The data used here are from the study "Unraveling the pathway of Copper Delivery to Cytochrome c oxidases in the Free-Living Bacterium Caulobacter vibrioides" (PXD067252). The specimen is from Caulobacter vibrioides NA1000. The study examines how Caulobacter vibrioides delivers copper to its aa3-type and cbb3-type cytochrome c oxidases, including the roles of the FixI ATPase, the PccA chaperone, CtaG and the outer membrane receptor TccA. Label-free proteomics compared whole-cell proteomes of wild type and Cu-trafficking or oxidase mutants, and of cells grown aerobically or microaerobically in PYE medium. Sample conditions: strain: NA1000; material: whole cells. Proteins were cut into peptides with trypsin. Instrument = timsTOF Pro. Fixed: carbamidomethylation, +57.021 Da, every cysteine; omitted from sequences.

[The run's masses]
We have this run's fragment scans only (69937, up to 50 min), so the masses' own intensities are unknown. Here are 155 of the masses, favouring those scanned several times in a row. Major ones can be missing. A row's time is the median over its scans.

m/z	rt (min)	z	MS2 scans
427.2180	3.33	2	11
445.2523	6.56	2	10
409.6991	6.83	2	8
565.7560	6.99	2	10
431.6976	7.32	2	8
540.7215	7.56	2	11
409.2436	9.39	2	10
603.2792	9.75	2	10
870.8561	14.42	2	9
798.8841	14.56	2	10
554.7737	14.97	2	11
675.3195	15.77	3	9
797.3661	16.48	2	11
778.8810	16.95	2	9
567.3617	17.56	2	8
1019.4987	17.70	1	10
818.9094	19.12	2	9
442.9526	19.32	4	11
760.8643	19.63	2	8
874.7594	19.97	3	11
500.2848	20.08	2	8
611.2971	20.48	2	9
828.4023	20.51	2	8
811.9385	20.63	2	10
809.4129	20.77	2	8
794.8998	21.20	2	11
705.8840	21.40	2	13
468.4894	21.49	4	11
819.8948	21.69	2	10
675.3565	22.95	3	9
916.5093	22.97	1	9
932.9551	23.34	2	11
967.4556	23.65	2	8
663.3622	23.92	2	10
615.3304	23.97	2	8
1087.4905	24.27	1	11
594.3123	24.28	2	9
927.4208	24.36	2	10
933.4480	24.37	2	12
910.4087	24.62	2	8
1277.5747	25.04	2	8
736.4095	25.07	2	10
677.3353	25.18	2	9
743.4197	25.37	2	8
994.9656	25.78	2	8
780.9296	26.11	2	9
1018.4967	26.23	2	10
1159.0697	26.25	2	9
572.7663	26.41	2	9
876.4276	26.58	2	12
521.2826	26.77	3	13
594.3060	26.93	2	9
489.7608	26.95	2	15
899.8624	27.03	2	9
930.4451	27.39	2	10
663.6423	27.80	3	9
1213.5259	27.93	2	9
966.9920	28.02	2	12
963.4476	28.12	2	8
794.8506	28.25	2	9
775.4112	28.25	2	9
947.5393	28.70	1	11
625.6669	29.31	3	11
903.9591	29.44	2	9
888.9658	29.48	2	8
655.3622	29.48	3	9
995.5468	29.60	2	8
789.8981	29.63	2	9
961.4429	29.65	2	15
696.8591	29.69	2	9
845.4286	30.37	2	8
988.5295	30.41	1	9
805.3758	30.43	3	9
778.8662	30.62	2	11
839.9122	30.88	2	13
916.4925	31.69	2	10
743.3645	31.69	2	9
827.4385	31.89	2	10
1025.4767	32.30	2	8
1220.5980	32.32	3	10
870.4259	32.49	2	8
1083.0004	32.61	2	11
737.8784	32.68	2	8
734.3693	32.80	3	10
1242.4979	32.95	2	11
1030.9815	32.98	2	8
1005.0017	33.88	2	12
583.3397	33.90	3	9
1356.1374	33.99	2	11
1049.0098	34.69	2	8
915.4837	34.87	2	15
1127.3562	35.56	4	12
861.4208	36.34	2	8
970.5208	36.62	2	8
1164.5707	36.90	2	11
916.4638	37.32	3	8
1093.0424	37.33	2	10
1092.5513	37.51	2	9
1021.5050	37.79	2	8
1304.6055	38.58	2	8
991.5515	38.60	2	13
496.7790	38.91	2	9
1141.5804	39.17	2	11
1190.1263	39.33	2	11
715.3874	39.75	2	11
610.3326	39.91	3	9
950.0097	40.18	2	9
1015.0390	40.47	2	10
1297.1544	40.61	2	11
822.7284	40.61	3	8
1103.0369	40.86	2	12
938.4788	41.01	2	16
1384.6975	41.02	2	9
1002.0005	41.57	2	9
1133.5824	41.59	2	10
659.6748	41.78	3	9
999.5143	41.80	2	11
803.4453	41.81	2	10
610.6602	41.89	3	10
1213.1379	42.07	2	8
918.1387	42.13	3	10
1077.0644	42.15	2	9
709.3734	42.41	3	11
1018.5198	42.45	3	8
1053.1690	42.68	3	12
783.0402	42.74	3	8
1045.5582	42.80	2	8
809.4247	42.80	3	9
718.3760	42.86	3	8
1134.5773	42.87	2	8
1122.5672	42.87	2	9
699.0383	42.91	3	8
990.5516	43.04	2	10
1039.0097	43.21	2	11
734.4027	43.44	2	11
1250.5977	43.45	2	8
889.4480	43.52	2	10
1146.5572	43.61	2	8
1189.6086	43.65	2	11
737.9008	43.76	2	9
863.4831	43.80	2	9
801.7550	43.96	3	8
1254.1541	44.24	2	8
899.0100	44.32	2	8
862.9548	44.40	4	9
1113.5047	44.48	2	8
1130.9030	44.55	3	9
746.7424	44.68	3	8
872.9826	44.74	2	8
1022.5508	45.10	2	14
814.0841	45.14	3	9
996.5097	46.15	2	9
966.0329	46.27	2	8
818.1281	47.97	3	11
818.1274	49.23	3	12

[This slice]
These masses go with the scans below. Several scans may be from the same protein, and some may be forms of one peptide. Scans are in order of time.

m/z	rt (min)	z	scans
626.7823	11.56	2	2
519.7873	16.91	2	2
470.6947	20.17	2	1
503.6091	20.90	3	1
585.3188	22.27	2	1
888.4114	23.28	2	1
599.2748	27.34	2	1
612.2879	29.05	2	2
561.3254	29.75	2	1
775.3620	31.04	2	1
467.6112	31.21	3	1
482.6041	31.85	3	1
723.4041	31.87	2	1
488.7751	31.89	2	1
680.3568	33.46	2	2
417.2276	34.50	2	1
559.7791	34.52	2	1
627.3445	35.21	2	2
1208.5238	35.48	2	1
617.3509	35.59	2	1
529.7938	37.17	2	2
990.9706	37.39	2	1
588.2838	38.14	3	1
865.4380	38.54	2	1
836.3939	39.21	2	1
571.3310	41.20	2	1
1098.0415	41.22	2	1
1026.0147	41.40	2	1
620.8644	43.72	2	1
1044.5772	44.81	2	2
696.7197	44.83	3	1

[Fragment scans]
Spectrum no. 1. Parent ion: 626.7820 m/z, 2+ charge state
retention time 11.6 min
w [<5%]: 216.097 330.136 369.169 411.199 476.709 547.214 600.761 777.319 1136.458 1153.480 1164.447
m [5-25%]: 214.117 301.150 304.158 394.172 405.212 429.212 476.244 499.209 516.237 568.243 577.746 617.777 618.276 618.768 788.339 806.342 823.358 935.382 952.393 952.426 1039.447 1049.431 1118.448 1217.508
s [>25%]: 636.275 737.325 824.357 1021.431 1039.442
Peak assignments: 304.158 is y2, 405.212 is y3, 476.244 is y4, 636.275 is y5, 737.325 is y6, 369.169 is y6++, 824.357 is y7, 952.426 is y8, 476.709 is y8++, 1039.447 is y9, 1153.480 is y10, 214.117 is b2, 301.150 is b3, 429.212 is b4, 516.237 is b5, 777.319 is b7, 806.342 is y7-H2O, 935.382 is y8-NH3, 1021.431 is y9-H2O, 1136.458 is y10-NH3, 568.243 is y10-H2O++, 411.199 is b4-H2O, 499.209 is b5-NH3, 617.777 is p-H2O++, 618.276 is p-NH3++, 216.097 is internal SQ
Peptide: VNSQSTCATER
Assignment confidence: confident, 99%
Alternative assignments: none close
Source protein: TadG/vWA-family protein CpaL (cpaL, A0A0H3C404)

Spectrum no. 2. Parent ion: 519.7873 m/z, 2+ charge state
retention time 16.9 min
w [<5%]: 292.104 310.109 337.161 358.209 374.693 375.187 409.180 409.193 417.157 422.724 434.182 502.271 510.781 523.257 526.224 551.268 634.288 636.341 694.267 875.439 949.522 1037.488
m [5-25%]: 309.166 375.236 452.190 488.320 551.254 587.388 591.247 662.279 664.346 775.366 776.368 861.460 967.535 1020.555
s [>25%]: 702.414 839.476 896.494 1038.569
Peak assignments: 375.236 is y3, 488.320 is y4, 587.388 is y5, 702.414 is y6, 839.476 is y7, 896.494 is y8, 967.535 is y9, 337.161 is b4, 452.190 is b5, 551.254 is b6, 664.346 is b7, 358.209 is y3-NH3, 949.522 is y9-H2O, 434.182 is b5-H2O, 309.166 is a4, 510.781 is p-H2O++, 1038.569 is p
Peptide: AAGHDVIVTR
Assignment confidence: confident, 99%
Alternative assignments: none close
Source protein: Thymidylate kinase (tmk, Q9RQJ9)

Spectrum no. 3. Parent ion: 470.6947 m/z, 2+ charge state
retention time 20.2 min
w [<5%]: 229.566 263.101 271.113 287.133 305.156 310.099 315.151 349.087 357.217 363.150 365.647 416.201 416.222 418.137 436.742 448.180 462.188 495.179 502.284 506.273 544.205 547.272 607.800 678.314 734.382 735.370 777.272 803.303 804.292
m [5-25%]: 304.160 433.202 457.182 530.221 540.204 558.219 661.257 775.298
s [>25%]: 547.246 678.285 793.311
Peak assignments: 304.160 is y2, 433.202 is y3, 547.246 is y4, 678.285 is y5, 793.311 is y6, 263.101 is b2, 287.133 is y2-NH3, 530.221 is y4-NH3, 661.257 is y5-NH3, 775.298 is y6-H2O
Peptide: FDMNEER
Assignment confidence: confident, 99%
Alternative assignments: none close
Source protein: 3-hydroxyacyl CoA dehydrogenase (CCNA_00123, A0A0H3C4J0)

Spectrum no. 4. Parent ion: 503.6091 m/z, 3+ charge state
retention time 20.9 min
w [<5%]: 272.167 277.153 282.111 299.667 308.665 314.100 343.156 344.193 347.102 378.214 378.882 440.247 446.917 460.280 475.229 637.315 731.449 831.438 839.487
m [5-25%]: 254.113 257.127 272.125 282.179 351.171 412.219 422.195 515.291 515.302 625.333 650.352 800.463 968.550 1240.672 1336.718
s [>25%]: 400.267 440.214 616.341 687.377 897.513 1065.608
Peak assignments: 272.167 is y2, 400.267 is y3, 515.291 is y4, 616.341 is y5, 687.377 is y6, 344.193 is y6++, 800.463 is y7, 897.513 is y8, 968.550 is y9, 1065.608 is y10, 1336.718 is y13, 299.667 is y5-H2O++, 254.113 is internal PSS-H2O, 272.125 is internal PSS, 282.179 is internal APL, 440.214 is internal PSSPA
Peptide: TAPSSPAPLATDKPR
Assignment confidence: confident, 99%
Alternative assignments: none close
Source protein: Inositol ABC transport system, permease protein IatP (iatP, A0A0H3C5V7)

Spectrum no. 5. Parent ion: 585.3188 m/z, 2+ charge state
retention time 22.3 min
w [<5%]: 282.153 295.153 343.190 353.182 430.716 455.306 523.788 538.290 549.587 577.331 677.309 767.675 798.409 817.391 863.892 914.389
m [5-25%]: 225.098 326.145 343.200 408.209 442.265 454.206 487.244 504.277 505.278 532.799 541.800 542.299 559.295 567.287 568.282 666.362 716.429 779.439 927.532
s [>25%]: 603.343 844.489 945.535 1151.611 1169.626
Peak assignments: 504.277 is y4, 603.343 is y5, 716.429 is y6, 844.489 is y7, 945.535 is y8, 541.800 is y9++, 225.098 is b2, 326.145 is b3, 454.206 is b4, 567.287 is b5, 666.362 is b6, 779.439 is b7, 927.532 is y8-H2O, 532.799 is y9-H2O++, 1169.626 is p, 442.265 is internal TQLV, 542.299 is y9++ M+1
Peptide: SHTQLVLTDR
Assignment confidence: confident, 99%
Alternative assignments: none close
Source protein: LysR-family transcriptional regulator (CCNA_00832, A0A0H3C6M6)

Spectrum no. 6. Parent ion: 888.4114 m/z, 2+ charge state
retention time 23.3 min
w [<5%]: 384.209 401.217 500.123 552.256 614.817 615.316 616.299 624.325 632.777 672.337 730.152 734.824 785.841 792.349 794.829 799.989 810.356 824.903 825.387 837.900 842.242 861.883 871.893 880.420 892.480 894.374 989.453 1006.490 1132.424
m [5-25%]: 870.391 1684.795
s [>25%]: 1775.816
Peak assignments: 401.217 is y3, 672.337 is y5, 989.453 is b8, 792.349 is b13-H2O++, 1775.816 is p
Peptide: EALRPFCDDRDPER
Assignment confidence: tentative, 60%
Alternative assignments: another sequence or form (tentative, 40%)
Source protein: histidine kinase (CCNA_03143, A0A0H3CBI6), if the peptide is right

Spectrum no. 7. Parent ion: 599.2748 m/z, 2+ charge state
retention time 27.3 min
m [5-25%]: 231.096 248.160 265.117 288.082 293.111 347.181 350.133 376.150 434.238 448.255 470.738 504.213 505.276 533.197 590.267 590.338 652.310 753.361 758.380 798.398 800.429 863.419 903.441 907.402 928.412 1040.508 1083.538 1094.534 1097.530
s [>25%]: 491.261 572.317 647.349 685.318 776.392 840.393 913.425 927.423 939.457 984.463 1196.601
Peak assignments: 248.160 is y2, 434.238 is y3, 491.261 is y4, 647.349 is y6, 776.392 is y7, 939.457 is y8, 572.317 is y5-H2O, 758.380 is y7-H2O, 231.096 is a2, 590.267 is p-H2O++, 350.133 is internal YEG
Peptide: EEYEGVGWTK
Assignment confidence: confident, 99%
Alternative assignments: none close
Source protein: histidine kinase (CCNA_03143, A0A0H3CBI6)
Further peaks fit a co-eluting peptide: VGLSSTM(ox)GPGFK, 2+, precursor 598.80. Ions: 448.255 is y4, 505.276 is y5, 652.310 is y6, 753.361 is y7, 840.393 is y8, 927.423 is y9, 1040.508 is y10, 1097.530 is y11

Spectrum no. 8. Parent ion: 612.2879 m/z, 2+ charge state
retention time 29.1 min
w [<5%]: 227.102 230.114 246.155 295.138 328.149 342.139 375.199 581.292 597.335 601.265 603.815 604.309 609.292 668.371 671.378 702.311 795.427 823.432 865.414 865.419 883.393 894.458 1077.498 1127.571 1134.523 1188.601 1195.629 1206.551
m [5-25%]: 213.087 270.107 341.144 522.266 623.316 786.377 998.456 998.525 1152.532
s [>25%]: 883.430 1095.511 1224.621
Peak assignments: 246.155 is y2, 375.199 is y3, 522.266 is y4, 623.316 is y5, 786.377 is y6, 883.430 is y7, 998.456 is y8, 1095.511 is y9, 1152.532 is y10, 341.144 is b4, 601.265 is b6, 702.311 is b7, 865.419 is y7-H2O, 1077.498 is y9-H2O, 1134.523 is y10-H2O, 213.087 is internal PD, 270.107 is internal GPD
Peptide: AGPDPYTFEAR
Assignment confidence: confident, 99%
Alternative assignments: none close
Source protein: histidine kinase (CCNA_03143, A0A0H3CBI6)

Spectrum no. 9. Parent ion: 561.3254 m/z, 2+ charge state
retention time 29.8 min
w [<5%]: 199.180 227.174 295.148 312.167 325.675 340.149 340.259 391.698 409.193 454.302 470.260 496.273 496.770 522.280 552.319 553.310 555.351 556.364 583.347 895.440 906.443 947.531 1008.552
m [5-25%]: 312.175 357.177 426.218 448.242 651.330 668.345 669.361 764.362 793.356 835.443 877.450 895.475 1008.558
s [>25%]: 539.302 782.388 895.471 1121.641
Peak assignments: 312.175 is y2, 426.218 is y3, 539.302 is y4, 668.345 is y5, 782.388 is y6, 391.698 is y6++, 895.475 is y7, 448.242 is y7++, 1008.558 is y8, 227.174 is b2, 340.259 is b3, 454.302 is b4, 583.347 is b5, 947.531 is b8, 295.148 is y2-NH3, 409.193 is y3-NH3, 522.280 is y4-NH3, 651.330 is y5-NH3, 325.675 is y5-H2O++, 877.450 is y7-H2O, 496.273 is y8-NH3++, 199.180 is a2, 555.351 is a5, 552.319 is p-H2O++, 1121.641 is p, 357.177 is internal INE, 470.260 is internal LINE, 496.770 is y8-NH3++ M+1
Peptide: LLINELNHR
Assignment confidence: confident, 99%
Alternative assignments: none close
Source protein: histidine kinase (CCNA_03143, A0A0H3CBI6)

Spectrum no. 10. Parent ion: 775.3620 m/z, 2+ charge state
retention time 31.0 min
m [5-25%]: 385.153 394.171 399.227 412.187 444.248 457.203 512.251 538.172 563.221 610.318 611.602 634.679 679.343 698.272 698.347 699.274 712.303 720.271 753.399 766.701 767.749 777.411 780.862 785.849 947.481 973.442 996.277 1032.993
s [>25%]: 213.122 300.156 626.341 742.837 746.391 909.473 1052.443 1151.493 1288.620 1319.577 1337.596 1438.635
Peak assignments: 213.122 is y2, 300.156 is y3, 399.227 is y4, 626.341 is y6, 909.473 is y9, 698.272 is b7, 1052.443 is b10, 1151.493 is b11, 1337.596 is b13, 1319.577 is b13-H2O
Peptide: ADPNDQGPEQVVSPP
Assignment confidence: confident, 99%
Alternative assignments: none close
Source protein: histidine kinase (CCNA_03143, A0A0H3CBI6)

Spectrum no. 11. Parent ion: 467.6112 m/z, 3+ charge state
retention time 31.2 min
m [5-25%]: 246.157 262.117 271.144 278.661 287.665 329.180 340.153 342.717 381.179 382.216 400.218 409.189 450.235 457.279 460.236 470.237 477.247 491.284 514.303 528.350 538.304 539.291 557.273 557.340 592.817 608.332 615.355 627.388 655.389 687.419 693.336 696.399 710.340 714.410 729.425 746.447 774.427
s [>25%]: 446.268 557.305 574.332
Peak assignments: 246.157 is y2, 446.268 is y4, 574.332 is y5, 287.665 is y5++, 687.419 is y6, 627.388 is b6, 714.410 is b7, 557.305 is y5-NH3, 278.661 is y5-H2O++, 696.399 is b7-H2O, 329.180 is internal NTL, 400.218 is internal NTLA, 457.279 is internal KNTL
Peptide: VKNTLASIQSIAR
Assignment confidence: fairly confident, 90%
Alternative assignments: none close
Source protein: histidine kinase (CCNA_03143, A0A0H3CBI6)

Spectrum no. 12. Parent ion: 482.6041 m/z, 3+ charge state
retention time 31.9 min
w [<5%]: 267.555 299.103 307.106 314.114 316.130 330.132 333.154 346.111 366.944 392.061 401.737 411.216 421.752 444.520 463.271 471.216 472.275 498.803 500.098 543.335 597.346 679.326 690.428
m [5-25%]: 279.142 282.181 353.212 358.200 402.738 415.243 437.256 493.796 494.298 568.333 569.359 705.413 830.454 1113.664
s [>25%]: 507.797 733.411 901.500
Peak assignments: 333.154 is y2, 733.411 is b7, 830.454 is b8, 901.500 is b9, 507.797 is b10++, 1113.664 is b11, 316.130 is y2-NH3, 358.200 is b7-H2O++, 705.413 is a7, 282.181 is internal PAI
Peptide: ATGRPIHPAIVWQ
Assignment confidence: tentative, 60%
Alternative assignments: another sequence or form (tentative, 40%)
Source protein: Glycerol kinase (glpK, A0A0H3C917), if the peptide is right

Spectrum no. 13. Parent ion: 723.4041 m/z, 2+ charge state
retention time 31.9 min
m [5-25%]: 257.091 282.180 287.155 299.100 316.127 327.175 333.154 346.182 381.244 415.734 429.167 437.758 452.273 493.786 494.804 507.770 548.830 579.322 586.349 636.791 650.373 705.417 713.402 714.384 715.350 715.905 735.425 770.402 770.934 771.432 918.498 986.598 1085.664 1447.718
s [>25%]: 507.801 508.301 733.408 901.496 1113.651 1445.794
Peak assignments: 333.154 is y2, 713.402 is y6, 733.408 is b7, 415.734 is b8++, 901.496 is b9, 507.801 is b10++, 1113.651 is b11, 650.373 is b12++, 316.127 is y2-NH3, 579.322 is b6-NH3, 705.417 is a7, 1445.794 is p, 282.180 is internal PAI, 508.301 is b10++ M+1
Peptide: ATGRPIHPAIVWQ
Assignment confidence: confident, 99%
Alternative assignments: none close
Source protein: Glycerol kinase (glpK, A0A0H3C917)

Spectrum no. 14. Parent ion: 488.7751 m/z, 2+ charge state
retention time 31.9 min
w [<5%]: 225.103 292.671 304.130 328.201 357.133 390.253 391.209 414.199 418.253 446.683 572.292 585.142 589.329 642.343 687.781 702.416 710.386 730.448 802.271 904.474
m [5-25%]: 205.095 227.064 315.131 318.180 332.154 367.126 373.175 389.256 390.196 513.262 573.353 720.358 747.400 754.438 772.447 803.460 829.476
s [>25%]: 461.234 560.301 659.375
Peak assignments: 390.196 is y3, 461.234 is y4, 560.301 is y5, 659.375 is y6, 772.447 is y7, 829.476 is y8, 205.095 is b2, 318.180 is b3, 373.175 is y3-NH3, 642.343 is y6-NH3, 754.438 is y7-H2O, 315.131 is internal AQD, 414.199 is internal VAQD
Peptide: FGLVVAQDK
Assignment confidence: confident, 99%
Alternative assignments: none close
Source protein: von Willebrand factor type A domain protein (CCNA_02918, A0A0H3CDF5)

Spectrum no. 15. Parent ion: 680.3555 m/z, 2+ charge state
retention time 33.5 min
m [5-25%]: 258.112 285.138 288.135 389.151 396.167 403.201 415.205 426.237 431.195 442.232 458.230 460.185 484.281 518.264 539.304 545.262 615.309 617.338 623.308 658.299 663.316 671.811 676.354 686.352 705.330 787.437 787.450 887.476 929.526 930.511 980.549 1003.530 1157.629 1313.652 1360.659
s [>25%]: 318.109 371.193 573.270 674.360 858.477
Peak assignments: 518.264 is y4, 617.338 is y5, 674.360 is y6, 787.437 is y7, 858.477 is y8, 929.526 is y9, 1157.629 is y11, 318.109 is b3, 431.195 is b4, 573.270 is b6, 686.352 is b7, 403.201 is a4, 371.193 is internal ADIA
Peptide: MADIAAIGVTNQR
Assignment confidence: confident, 99%
Alternative assignments: none close
Source protein: Glycerol kinase (glpK, A0A0H3C917)

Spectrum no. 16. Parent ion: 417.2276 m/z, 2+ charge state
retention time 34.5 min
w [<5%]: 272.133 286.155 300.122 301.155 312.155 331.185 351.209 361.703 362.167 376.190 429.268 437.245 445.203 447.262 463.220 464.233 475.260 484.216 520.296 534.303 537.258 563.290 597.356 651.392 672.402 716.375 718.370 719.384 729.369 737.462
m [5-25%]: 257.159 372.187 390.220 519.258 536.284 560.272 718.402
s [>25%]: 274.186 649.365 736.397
Peak assignments: 274.186 is y2, 536.284 is y4, 649.365 is y5, 736.397 is y6, 560.272 is b5, 257.159 is y2-NH3, 372.187 is y3-NH3, 519.258 is y4-NH3, 719.384 is y6-NH3, 463.220 is internal SLFD
Peptide: PSLFDVR
Assignment confidence: fairly confident, 95%
Alternative assignments: none close
Source protein: histidine kinase (CCNA_03143, A0A0H3CBI6)

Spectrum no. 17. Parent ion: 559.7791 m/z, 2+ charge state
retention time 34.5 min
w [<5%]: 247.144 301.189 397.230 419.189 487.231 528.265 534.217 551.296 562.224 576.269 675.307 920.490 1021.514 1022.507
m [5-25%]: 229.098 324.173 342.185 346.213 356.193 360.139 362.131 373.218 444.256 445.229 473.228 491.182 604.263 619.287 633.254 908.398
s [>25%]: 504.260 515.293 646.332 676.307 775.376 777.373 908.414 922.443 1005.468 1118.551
Peak assignments: 373.218 is y3, 444.256 is y4, 515.293 is y5, 646.332 is y6, 777.373 is y7, 908.414 is y8, 1005.468 is y9, 342.185 is b3, 473.228 is b4, 604.263 is b5, 675.307 is b6, 356.193 is y3-NH3, 324.173 is b3-H2O, 445.229 is a4, 576.269 is a5, 1118.551 is p, 229.098 is internal PM, 360.139 is internal PMM, 491.182 is internal PMMM, 633.254 is internal PMMMAA
Peptide: LPMMMAAPTR
Assignment confidence: confident, 99%
Alternative assignments: none close
Source protein: 2OG-Fe(II) oxygenase-related protein (CCNA_02972, A0A0H3CBX2)

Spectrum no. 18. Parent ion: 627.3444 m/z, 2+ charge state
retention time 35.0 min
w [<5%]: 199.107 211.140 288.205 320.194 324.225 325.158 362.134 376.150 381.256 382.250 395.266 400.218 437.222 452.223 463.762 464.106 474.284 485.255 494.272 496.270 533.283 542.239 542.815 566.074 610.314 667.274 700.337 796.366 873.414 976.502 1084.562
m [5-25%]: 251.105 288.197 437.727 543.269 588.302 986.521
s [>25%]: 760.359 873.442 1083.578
Peak assignments: 288.205 is y2, 588.302 is y5, 760.359 is y7, 873.442 is y8, 437.222 is y8++, 986.521 is y9, 1083.578 is y10, 381.256 is b4, 400.218 is y3-NH3, 485.255 is y9-NH3++, 533.283 is y10-H2O++, 324.225 is internal PLI
Peptide: AVPLIGDNGEIR
Assignment confidence: confident, 99%
Alternative assignments: none close
Source protein: histidine kinase (CCNA_03143, A0A0H3CBI6)

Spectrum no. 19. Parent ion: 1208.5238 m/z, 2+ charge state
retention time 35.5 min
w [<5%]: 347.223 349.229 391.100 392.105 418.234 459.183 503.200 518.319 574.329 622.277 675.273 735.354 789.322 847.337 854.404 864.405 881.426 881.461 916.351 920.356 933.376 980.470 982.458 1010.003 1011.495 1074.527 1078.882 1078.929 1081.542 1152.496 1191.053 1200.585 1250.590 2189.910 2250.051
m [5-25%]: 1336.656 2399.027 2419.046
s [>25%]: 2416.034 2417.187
Peak assignments: 347.223 is y3, 622.277 is y5, 864.405 is y7, 503.200 is b4, 675.273 is b6, 789.322 is b7, 933.376 is b9, 916.351 is b9-NH3, 2416.034 is p
Peptide: INCDATNGSSFDQAAELCDSIK
Assignment confidence: fairly confident, 90%
Alternative assignments: none close
Source protein: TadG/vWA-family protein CpaL (cpaL, A0A0H3C404)

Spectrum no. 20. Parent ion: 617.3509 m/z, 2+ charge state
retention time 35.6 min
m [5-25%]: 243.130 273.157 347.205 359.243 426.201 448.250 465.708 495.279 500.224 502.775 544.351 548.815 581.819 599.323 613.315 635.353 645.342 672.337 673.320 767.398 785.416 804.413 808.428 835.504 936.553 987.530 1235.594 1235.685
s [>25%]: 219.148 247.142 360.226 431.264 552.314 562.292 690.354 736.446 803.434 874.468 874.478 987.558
Peak assignments: 347.205 is y3, 448.250 is y4, 562.292 is y5, 690.354 is y6, 803.434 is y7, 874.478 is y8, 987.558 is y9, 247.142 is b2, 360.226 is b3, 431.264 is b4, 544.351 is b5, 672.337 is y6-H2O, 673.320 is y6-NH3, 785.416 is y7-H2O, 219.148 is a2
Peptide: FVIALQNTATR
Assignment confidence: confident, 99%
Alternative assignments: none close
Source protein: GntR family transcriptional regulator (CCNA_00928, A0A0H3C4Y8)

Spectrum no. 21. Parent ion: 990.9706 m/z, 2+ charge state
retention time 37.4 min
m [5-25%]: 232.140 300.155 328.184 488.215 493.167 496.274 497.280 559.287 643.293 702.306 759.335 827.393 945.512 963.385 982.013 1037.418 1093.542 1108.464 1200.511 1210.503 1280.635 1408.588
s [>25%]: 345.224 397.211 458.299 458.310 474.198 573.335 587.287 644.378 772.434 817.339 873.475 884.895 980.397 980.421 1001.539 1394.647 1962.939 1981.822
Peak assignments: 232.140 is y2, 345.224 is y3, 458.310 is y4, 573.335 is y5, 644.378 is y6, 772.434 is y7, 873.475 is y8, 1001.539 is y10, 1394.647 is y13, 827.393 is y15++, 884.895 is y16++, 328.184 is b3, 488.215 is b4, 587.287 is b5, 702.306 is b6, 817.339 is b7, 980.397 is b8, 1037.418 is b9, 1108.464 is b10, 1408.588 is b13, 559.287 is a5, 300.155 is internal ADI
Peptide: VLDCVDDYGATQADILGR
Assignment confidence: confident, 99%
Alternative assignments: none close
Source protein: Glycerol kinase (glpK, A0A0H3C917)

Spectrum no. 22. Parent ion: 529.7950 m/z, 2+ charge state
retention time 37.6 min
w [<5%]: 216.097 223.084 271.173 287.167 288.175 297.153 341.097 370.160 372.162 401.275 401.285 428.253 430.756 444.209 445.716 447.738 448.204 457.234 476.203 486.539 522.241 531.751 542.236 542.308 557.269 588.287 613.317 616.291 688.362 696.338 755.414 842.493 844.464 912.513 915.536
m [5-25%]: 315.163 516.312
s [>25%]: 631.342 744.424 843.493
Peak assignments: 401.285 is y3, 516.312 is y4, 631.342 is y5, 744.424 is y6, 843.493 is y7, 216.097 is b3, 315.163 is b4, 428.253 is b5, 271.173 is y2-NH3, 297.153 is b4-H2O
Peptide: SGAVIDDILR
Assignment confidence: confident, 99%
Alternative assignments: none close
Source protein: histidine kinase (CCNA_03143, A0A0H3CBI6)

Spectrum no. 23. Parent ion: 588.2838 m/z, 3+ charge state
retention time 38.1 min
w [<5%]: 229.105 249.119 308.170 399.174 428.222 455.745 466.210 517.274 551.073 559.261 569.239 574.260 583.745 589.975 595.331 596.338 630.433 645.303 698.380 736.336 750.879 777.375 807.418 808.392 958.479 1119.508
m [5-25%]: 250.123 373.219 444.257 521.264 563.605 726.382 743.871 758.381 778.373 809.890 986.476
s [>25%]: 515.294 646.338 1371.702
Against scan 17, this peptide measures about 644.29 Da heavier. The peaks in common include that scan's y3, y4, y5, y6 and y7. Moved by the same mass: that scan's b3 to 986.476 (b8 here).
Peak assignments: 373.219 is y3, 444.257 is y4, 515.294 is y5, 646.338 is y6, 777.375 is y7, 1371.702 is y12, 743.871 is y13++, 808.392 is y14++, 645.303 is b5, 758.381 is b6, 428.222 is b7++, 986.476 is b8, 559.261 is b9++, 958.479 is a8, 726.382 is internal PRLPMM
Peptide: FEDPRLPMMMAAPTR
Assignment confidence: confident, 99%
Alternative assignments: none close
Source protein: 2OG-Fe(II) oxygenase-related protein (CCNA_02972, A0A0H3CBX2)

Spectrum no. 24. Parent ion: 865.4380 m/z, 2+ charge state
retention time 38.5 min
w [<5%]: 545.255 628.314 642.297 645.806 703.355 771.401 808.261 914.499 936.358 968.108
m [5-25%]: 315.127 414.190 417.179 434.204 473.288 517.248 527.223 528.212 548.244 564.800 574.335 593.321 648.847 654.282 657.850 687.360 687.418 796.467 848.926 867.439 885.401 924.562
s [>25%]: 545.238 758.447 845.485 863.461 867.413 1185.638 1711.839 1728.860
Peak assignments: 473.288 is y4, 574.335 is y5, 687.418 is y6, 758.447 is y7, 845.485 is y8, 1185.638 is y11, 593.321 is y11++, 417.179 is b4, 545.238 is b5, 642.297 is b6, 885.401 is b8, 648.847 is y12-NH3++, 527.223 is b5-H2O, 528.212 is b5-NH3, 517.248 is a5
Peptide: MVGEQPGWSALTGQIR
Assignment confidence: confident, 99%
Alternative assignments: none close
Source protein: histidine kinase (CCNA_03143, A0A0H3CBI6)

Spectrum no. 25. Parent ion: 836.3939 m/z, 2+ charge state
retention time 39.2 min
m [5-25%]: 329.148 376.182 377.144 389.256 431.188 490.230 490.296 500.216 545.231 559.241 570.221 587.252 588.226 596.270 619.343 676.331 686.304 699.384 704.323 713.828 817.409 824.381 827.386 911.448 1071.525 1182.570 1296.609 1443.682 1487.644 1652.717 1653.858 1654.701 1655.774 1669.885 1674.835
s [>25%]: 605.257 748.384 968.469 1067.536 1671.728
Peak assignments: 389.256 is y3, 490.296 is y4, 619.343 is y5, 748.384 is y6, 911.448 is y7, 968.469 is y8, 1067.536 is y9, 1182.570 is y10, 1296.609 is y11, 1443.682 is y12, 490.230 is b4, 605.257 is b5, 704.323 is b6, 713.828 is y12-NH3++, 587.252 is b5-H2O, 588.226 is b5-NH3, 676.331 is a6, 827.386 is p-H2O++, 329.148 is internal NDV, 377.144 is internal FND
Peptide: DLFNDVGYEETTIR
Assignment confidence: confident, 99%
Alternative assignments: none close
Source protein: TetR family transcriptional regulator (CCNA_00770, A0A0H3C5I9)

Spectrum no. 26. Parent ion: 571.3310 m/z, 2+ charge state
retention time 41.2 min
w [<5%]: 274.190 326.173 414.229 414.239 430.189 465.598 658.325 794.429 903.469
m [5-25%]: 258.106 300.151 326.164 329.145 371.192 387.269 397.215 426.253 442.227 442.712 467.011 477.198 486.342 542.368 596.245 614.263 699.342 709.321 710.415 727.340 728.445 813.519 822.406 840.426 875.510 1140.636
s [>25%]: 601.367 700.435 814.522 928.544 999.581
Peak assignments: 274.190 is y2, 387.269 is y3, 486.342 is y4, 601.367 is y5, 700.435 is y6, 813.519 is y7, 928.544 is y8, 999.581 is y9, 329.145 is b4, 442.227 is b5, 258.106 is internal AAD, 371.192 is internal AADL
Peptide: AAADLVDVLVR
Assignment confidence: confident, 99%
Alternative assignments: none close
Source protein: TadG/vWA-family protein CpaL (cpaL, A0A0H3C404)

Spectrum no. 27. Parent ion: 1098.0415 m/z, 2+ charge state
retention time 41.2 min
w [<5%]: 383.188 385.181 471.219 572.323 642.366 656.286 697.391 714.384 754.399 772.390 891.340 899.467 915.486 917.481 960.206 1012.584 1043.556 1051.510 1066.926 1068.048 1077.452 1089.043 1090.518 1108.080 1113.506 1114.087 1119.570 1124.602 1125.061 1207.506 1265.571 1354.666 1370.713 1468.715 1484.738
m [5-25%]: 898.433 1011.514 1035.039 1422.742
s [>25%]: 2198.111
Peak assignments: 898.433 is y9, 1011.514 is y10, 1124.602 is y11, 656.286 is b7, 1354.666 is b14, 1051.510 is b21-H2O++
Peptide: DPTAAEAACALLIGEPPSAQRG
Assignment confidence: tentative, 60%
Alternative assignments: another sequence or form (tentative, 40%)
Source protein: GntR family transcriptional regulator (CCNA_00928, A0A0H3C4Y8), if the peptide is right

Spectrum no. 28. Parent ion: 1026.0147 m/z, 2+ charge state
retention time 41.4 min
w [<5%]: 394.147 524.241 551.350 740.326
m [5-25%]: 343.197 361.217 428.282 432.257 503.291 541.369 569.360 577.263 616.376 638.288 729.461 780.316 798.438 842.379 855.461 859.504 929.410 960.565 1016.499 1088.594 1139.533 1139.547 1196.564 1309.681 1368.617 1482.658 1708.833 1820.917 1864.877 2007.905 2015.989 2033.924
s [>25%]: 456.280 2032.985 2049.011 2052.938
Peak assignments: 524.241 is y4, 638.288 is y5, 842.379 is y7, 929.410 is y8, 1139.547 is y10, 1196.564 is y11, 1368.617 is y13, 1482.658 is y14, 1708.833 is y16, 343.197 is b4, 456.280 is b5, 569.360 is b6, 798.438 is b8, 855.461 is b9, 551.350 is b6-H2O, 541.369 is a6
Peptide: GATLLLNDGGPISGFNDAYR
Assignment confidence: confident, 99%
Alternative assignments: none close
Source protein: Inositol ABC transport system, permease protein IatP (iatP, A0A0H3C5V7)
Further peaks fit a co-eluting peptide: AIYDNYGYETEILAASVR, 2+, precursor 1024.51. Ions: 361.217 is y3, 432.257 is y4, 503.291 is y5, 577.263 is b5, 616.376 is y6, 729.461 is y7, 740.326 is b6, 1088.594 is y10

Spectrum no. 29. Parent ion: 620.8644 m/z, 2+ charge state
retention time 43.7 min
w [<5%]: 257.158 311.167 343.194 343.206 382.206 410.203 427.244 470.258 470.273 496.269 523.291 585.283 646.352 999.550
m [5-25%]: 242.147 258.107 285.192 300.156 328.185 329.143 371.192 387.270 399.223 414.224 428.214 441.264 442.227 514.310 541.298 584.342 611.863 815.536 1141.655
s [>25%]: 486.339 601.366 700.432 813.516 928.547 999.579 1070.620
Against scan 26, the neutral mass is about 99.07 Da heavier. The peaks in common include that scan's y3, y4, y5, y6, y7, y8 and y9. Shifted by that mass: that scan's b4 to 428.214 (b5 here), b5 to 541.298 (b6 here).
Peak assignments: 387.270 is y3, 486.339 is y4, 601.366 is y5, 700.432 is y6, 813.516 is y7, 928.547 is y8, 999.579 is y9, 1070.620 is y10, 1141.655 is y11, 242.147 is b3, 428.214 is b5, 541.298 is b6, 257.158 is y2-NH3, 584.342 is y5-NH3, 410.203 is b5-H2O, 523.291 is b6-H2O, 611.863 is p-H2O++, 258.107 is internal AAD, 300.156 is internal ADL, 328.185 is internal DLV, 329.143 is internal AAAD, 371.192 is internal AADL, 399.223 is internal ADLV
Peptide: VAAADLVDVLVR
Assignment confidence: confident, 99%
Alternative assignments: none close
Source protein: TadG/vWA-family protein CpaL (cpaL, A0A0H3C404)

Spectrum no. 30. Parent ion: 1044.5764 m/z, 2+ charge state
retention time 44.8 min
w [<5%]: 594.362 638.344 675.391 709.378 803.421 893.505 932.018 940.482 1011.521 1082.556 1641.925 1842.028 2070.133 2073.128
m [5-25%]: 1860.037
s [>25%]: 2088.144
Peak assignments: 803.421 is y8, 940.482 is y9, 1011.521 is y10, 1082.556 is y11, 1860.037 is y20, 638.344 is b7, 709.378 is b8, 893.505 is b10, 1842.028 is y20-H2O, 2088.144 is p
Peptide: VEPGAALALALAAHELGTNAAK
Assignment confidence: fairly confident, 90%
Alternative assignments: none close
Source protein: histidine kinase (CCNA_03143, A0A0H3CBI6)

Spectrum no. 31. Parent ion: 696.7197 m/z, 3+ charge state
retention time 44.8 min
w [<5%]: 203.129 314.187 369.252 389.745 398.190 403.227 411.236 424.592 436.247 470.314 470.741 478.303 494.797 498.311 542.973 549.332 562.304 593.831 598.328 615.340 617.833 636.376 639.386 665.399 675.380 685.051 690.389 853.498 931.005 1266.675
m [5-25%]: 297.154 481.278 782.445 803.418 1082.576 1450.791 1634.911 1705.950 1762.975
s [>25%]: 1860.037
The same neutral mass as scan 30, at another charge and at about the same time. The peaks in common include scan 30's y8, y11 and y20.
Peak assignments: 403.227 is y4, 803.418 is y8, 470.741 is y9++, 1082.576 is y11, 598.328 is y12++, 1266.675 is y13, 690.389 is y14++, 1450.791 is y15, 782.445 is y16++, 1634.911 is y17, 1705.950 is y18, 853.498 is y18++, 1762.975 is y19, 1860.037 is y20, 297.154 is internal PGAA, 481.278 is internal PGAALA
Peptide: VEPGAALALALAAHELGTNAAK
Assignment confidence: confident, 99%
Alternative assignments: none close
Source protein: histidine kinase (CCNA_03143, A0A0H3CBI6)

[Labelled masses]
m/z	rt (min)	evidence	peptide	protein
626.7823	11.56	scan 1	VNSQSTCATER	cpaL
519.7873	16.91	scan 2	AAGHDVIVTR	tmk
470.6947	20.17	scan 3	FDMNEER	3-hydroxyacyl CoA dehydrogenase (A0A0H3C4J0)
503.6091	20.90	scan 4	TAPSSPAPLATDKPR	iatP
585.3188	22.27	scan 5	SHTQLVLTDR	LysR-family transcriptional regulator (A0A0H3C6M6)
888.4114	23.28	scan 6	EALRPFCDDRDPER (uncertain)	histidine kinase (A0A0H3CBI6), if the peptide is right
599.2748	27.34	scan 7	EEYEGVGWTK	histidine kinase (A0A0H3CBI6)
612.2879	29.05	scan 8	AGPDPYTFEAR	histidine kinase (A0A0H3CBI6)
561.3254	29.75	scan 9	LLINELNHR	histidine kinase (A0A0H3CBI6)
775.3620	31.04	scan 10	ADPNDQGPEQVVSPP	histidine kinase (A0A0H3CBI6)
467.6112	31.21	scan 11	VKNTLASIQSIAR	histidine kinase (A0A0H3CBI6)
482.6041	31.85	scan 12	ATGRPIHPAIVWQ (uncertain)	glpK, if the peptide is right
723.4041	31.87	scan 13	ATGRPIHPAIVWQ	glpK
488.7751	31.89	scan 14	FGLVVAQDK	von Willebrand factor type A domain protein (A0A0H3CDF5)
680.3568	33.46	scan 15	MADIAAIGVTNQR	glpK
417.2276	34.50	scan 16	PSLFDVR	histidine kinase (A0A0H3CBI6)
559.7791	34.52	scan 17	LPMMMAAPTR	2OG-Fe(II) oxygenase-related protein (A0A0H3CBX2)
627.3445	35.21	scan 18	AVPLIGDNGEIR	histidine kinase (A0A0H3CBI6)
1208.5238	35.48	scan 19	INCDATNGSSFDQAAELCDSIK	cpaL
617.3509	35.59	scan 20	FVIALQNTATR	GntR family transcriptional regulator (A0A0H3C4Y8)
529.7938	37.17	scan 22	SGAVIDDILR	histidine kinase (A0A0H3CBI6)
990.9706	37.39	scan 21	VLDCVDDYGATQADILGR	glpK
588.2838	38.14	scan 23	FEDPRLPMMMAAPTR	2OG-Fe(II) oxygenase-related protein (A0A0H3CBX2)
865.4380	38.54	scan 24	MVGEQPGWSALTGQIR	histidine kinase (A0A0H3CBI6)
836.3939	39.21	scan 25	DLFNDVGYEETTIR	TetR family transcriptional regulator (A0A0H3C5I9)
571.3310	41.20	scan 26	AAADLVDVLVR	cpaL
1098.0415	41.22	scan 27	DPTAAEAACALLIGEPPSAQRG (uncertain)	GntR family transcriptional regulator (A0A0H3C4Y8), if the peptide is right
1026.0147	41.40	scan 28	GATLLLNDGGPISGFNDAYR	iatP
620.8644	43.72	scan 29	VAAADLVDVLVR	cpaL
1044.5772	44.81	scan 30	VEPGAALALALAAHELGTNAAK	histidine kinase (A0A0H3CBI6)
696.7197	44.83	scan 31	VEPGAALALALAAHELGTNAAK	histidine kinase (A0A0H3CBI6)

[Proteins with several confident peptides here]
- Scans 1, 19, 26 and 29: 4 peptides of TadG/vWA-family protein CpaL (cpaL, A0A0H3C404). These scans cover residues 176-187, 401-411 and 543-564 of its 626 residues.
- Scans 4 and 28: 2 peptides of Inositol ABC transport system, permease protein IatP (iatP, A0A0H3C5V7). These scans cover residues 2-16 and 150-169 of its 332 residues.
- Scans 7, 8, 9, 10, 11, 16, 18, 22, 24, 30 and 31: 10 peptides of histidine kinase (CCNA_03143, A0A0H3CBI6). These scans cover residues 76-82, 157-182, 226-237, 327-337, 384-405, 441-450, 474-495 and 575-589 of its 589 residues. Scan 6 may belong here too.
- Scans 13, 15 and 21: 3 peptides of Glycerol kinase (glpK, A0A0H3C917). These scans cover residues 70-82, 91-103 and 216-233 of its 496 residues. Scan 12 may belong here too.
- Scans 17 and 23: 2 peptides of 2OG-Fe(II) oxygenase-related protein (CCNA_02972, A0A0H3CBX2). These scans cover residues 141-155 of its 206 residues.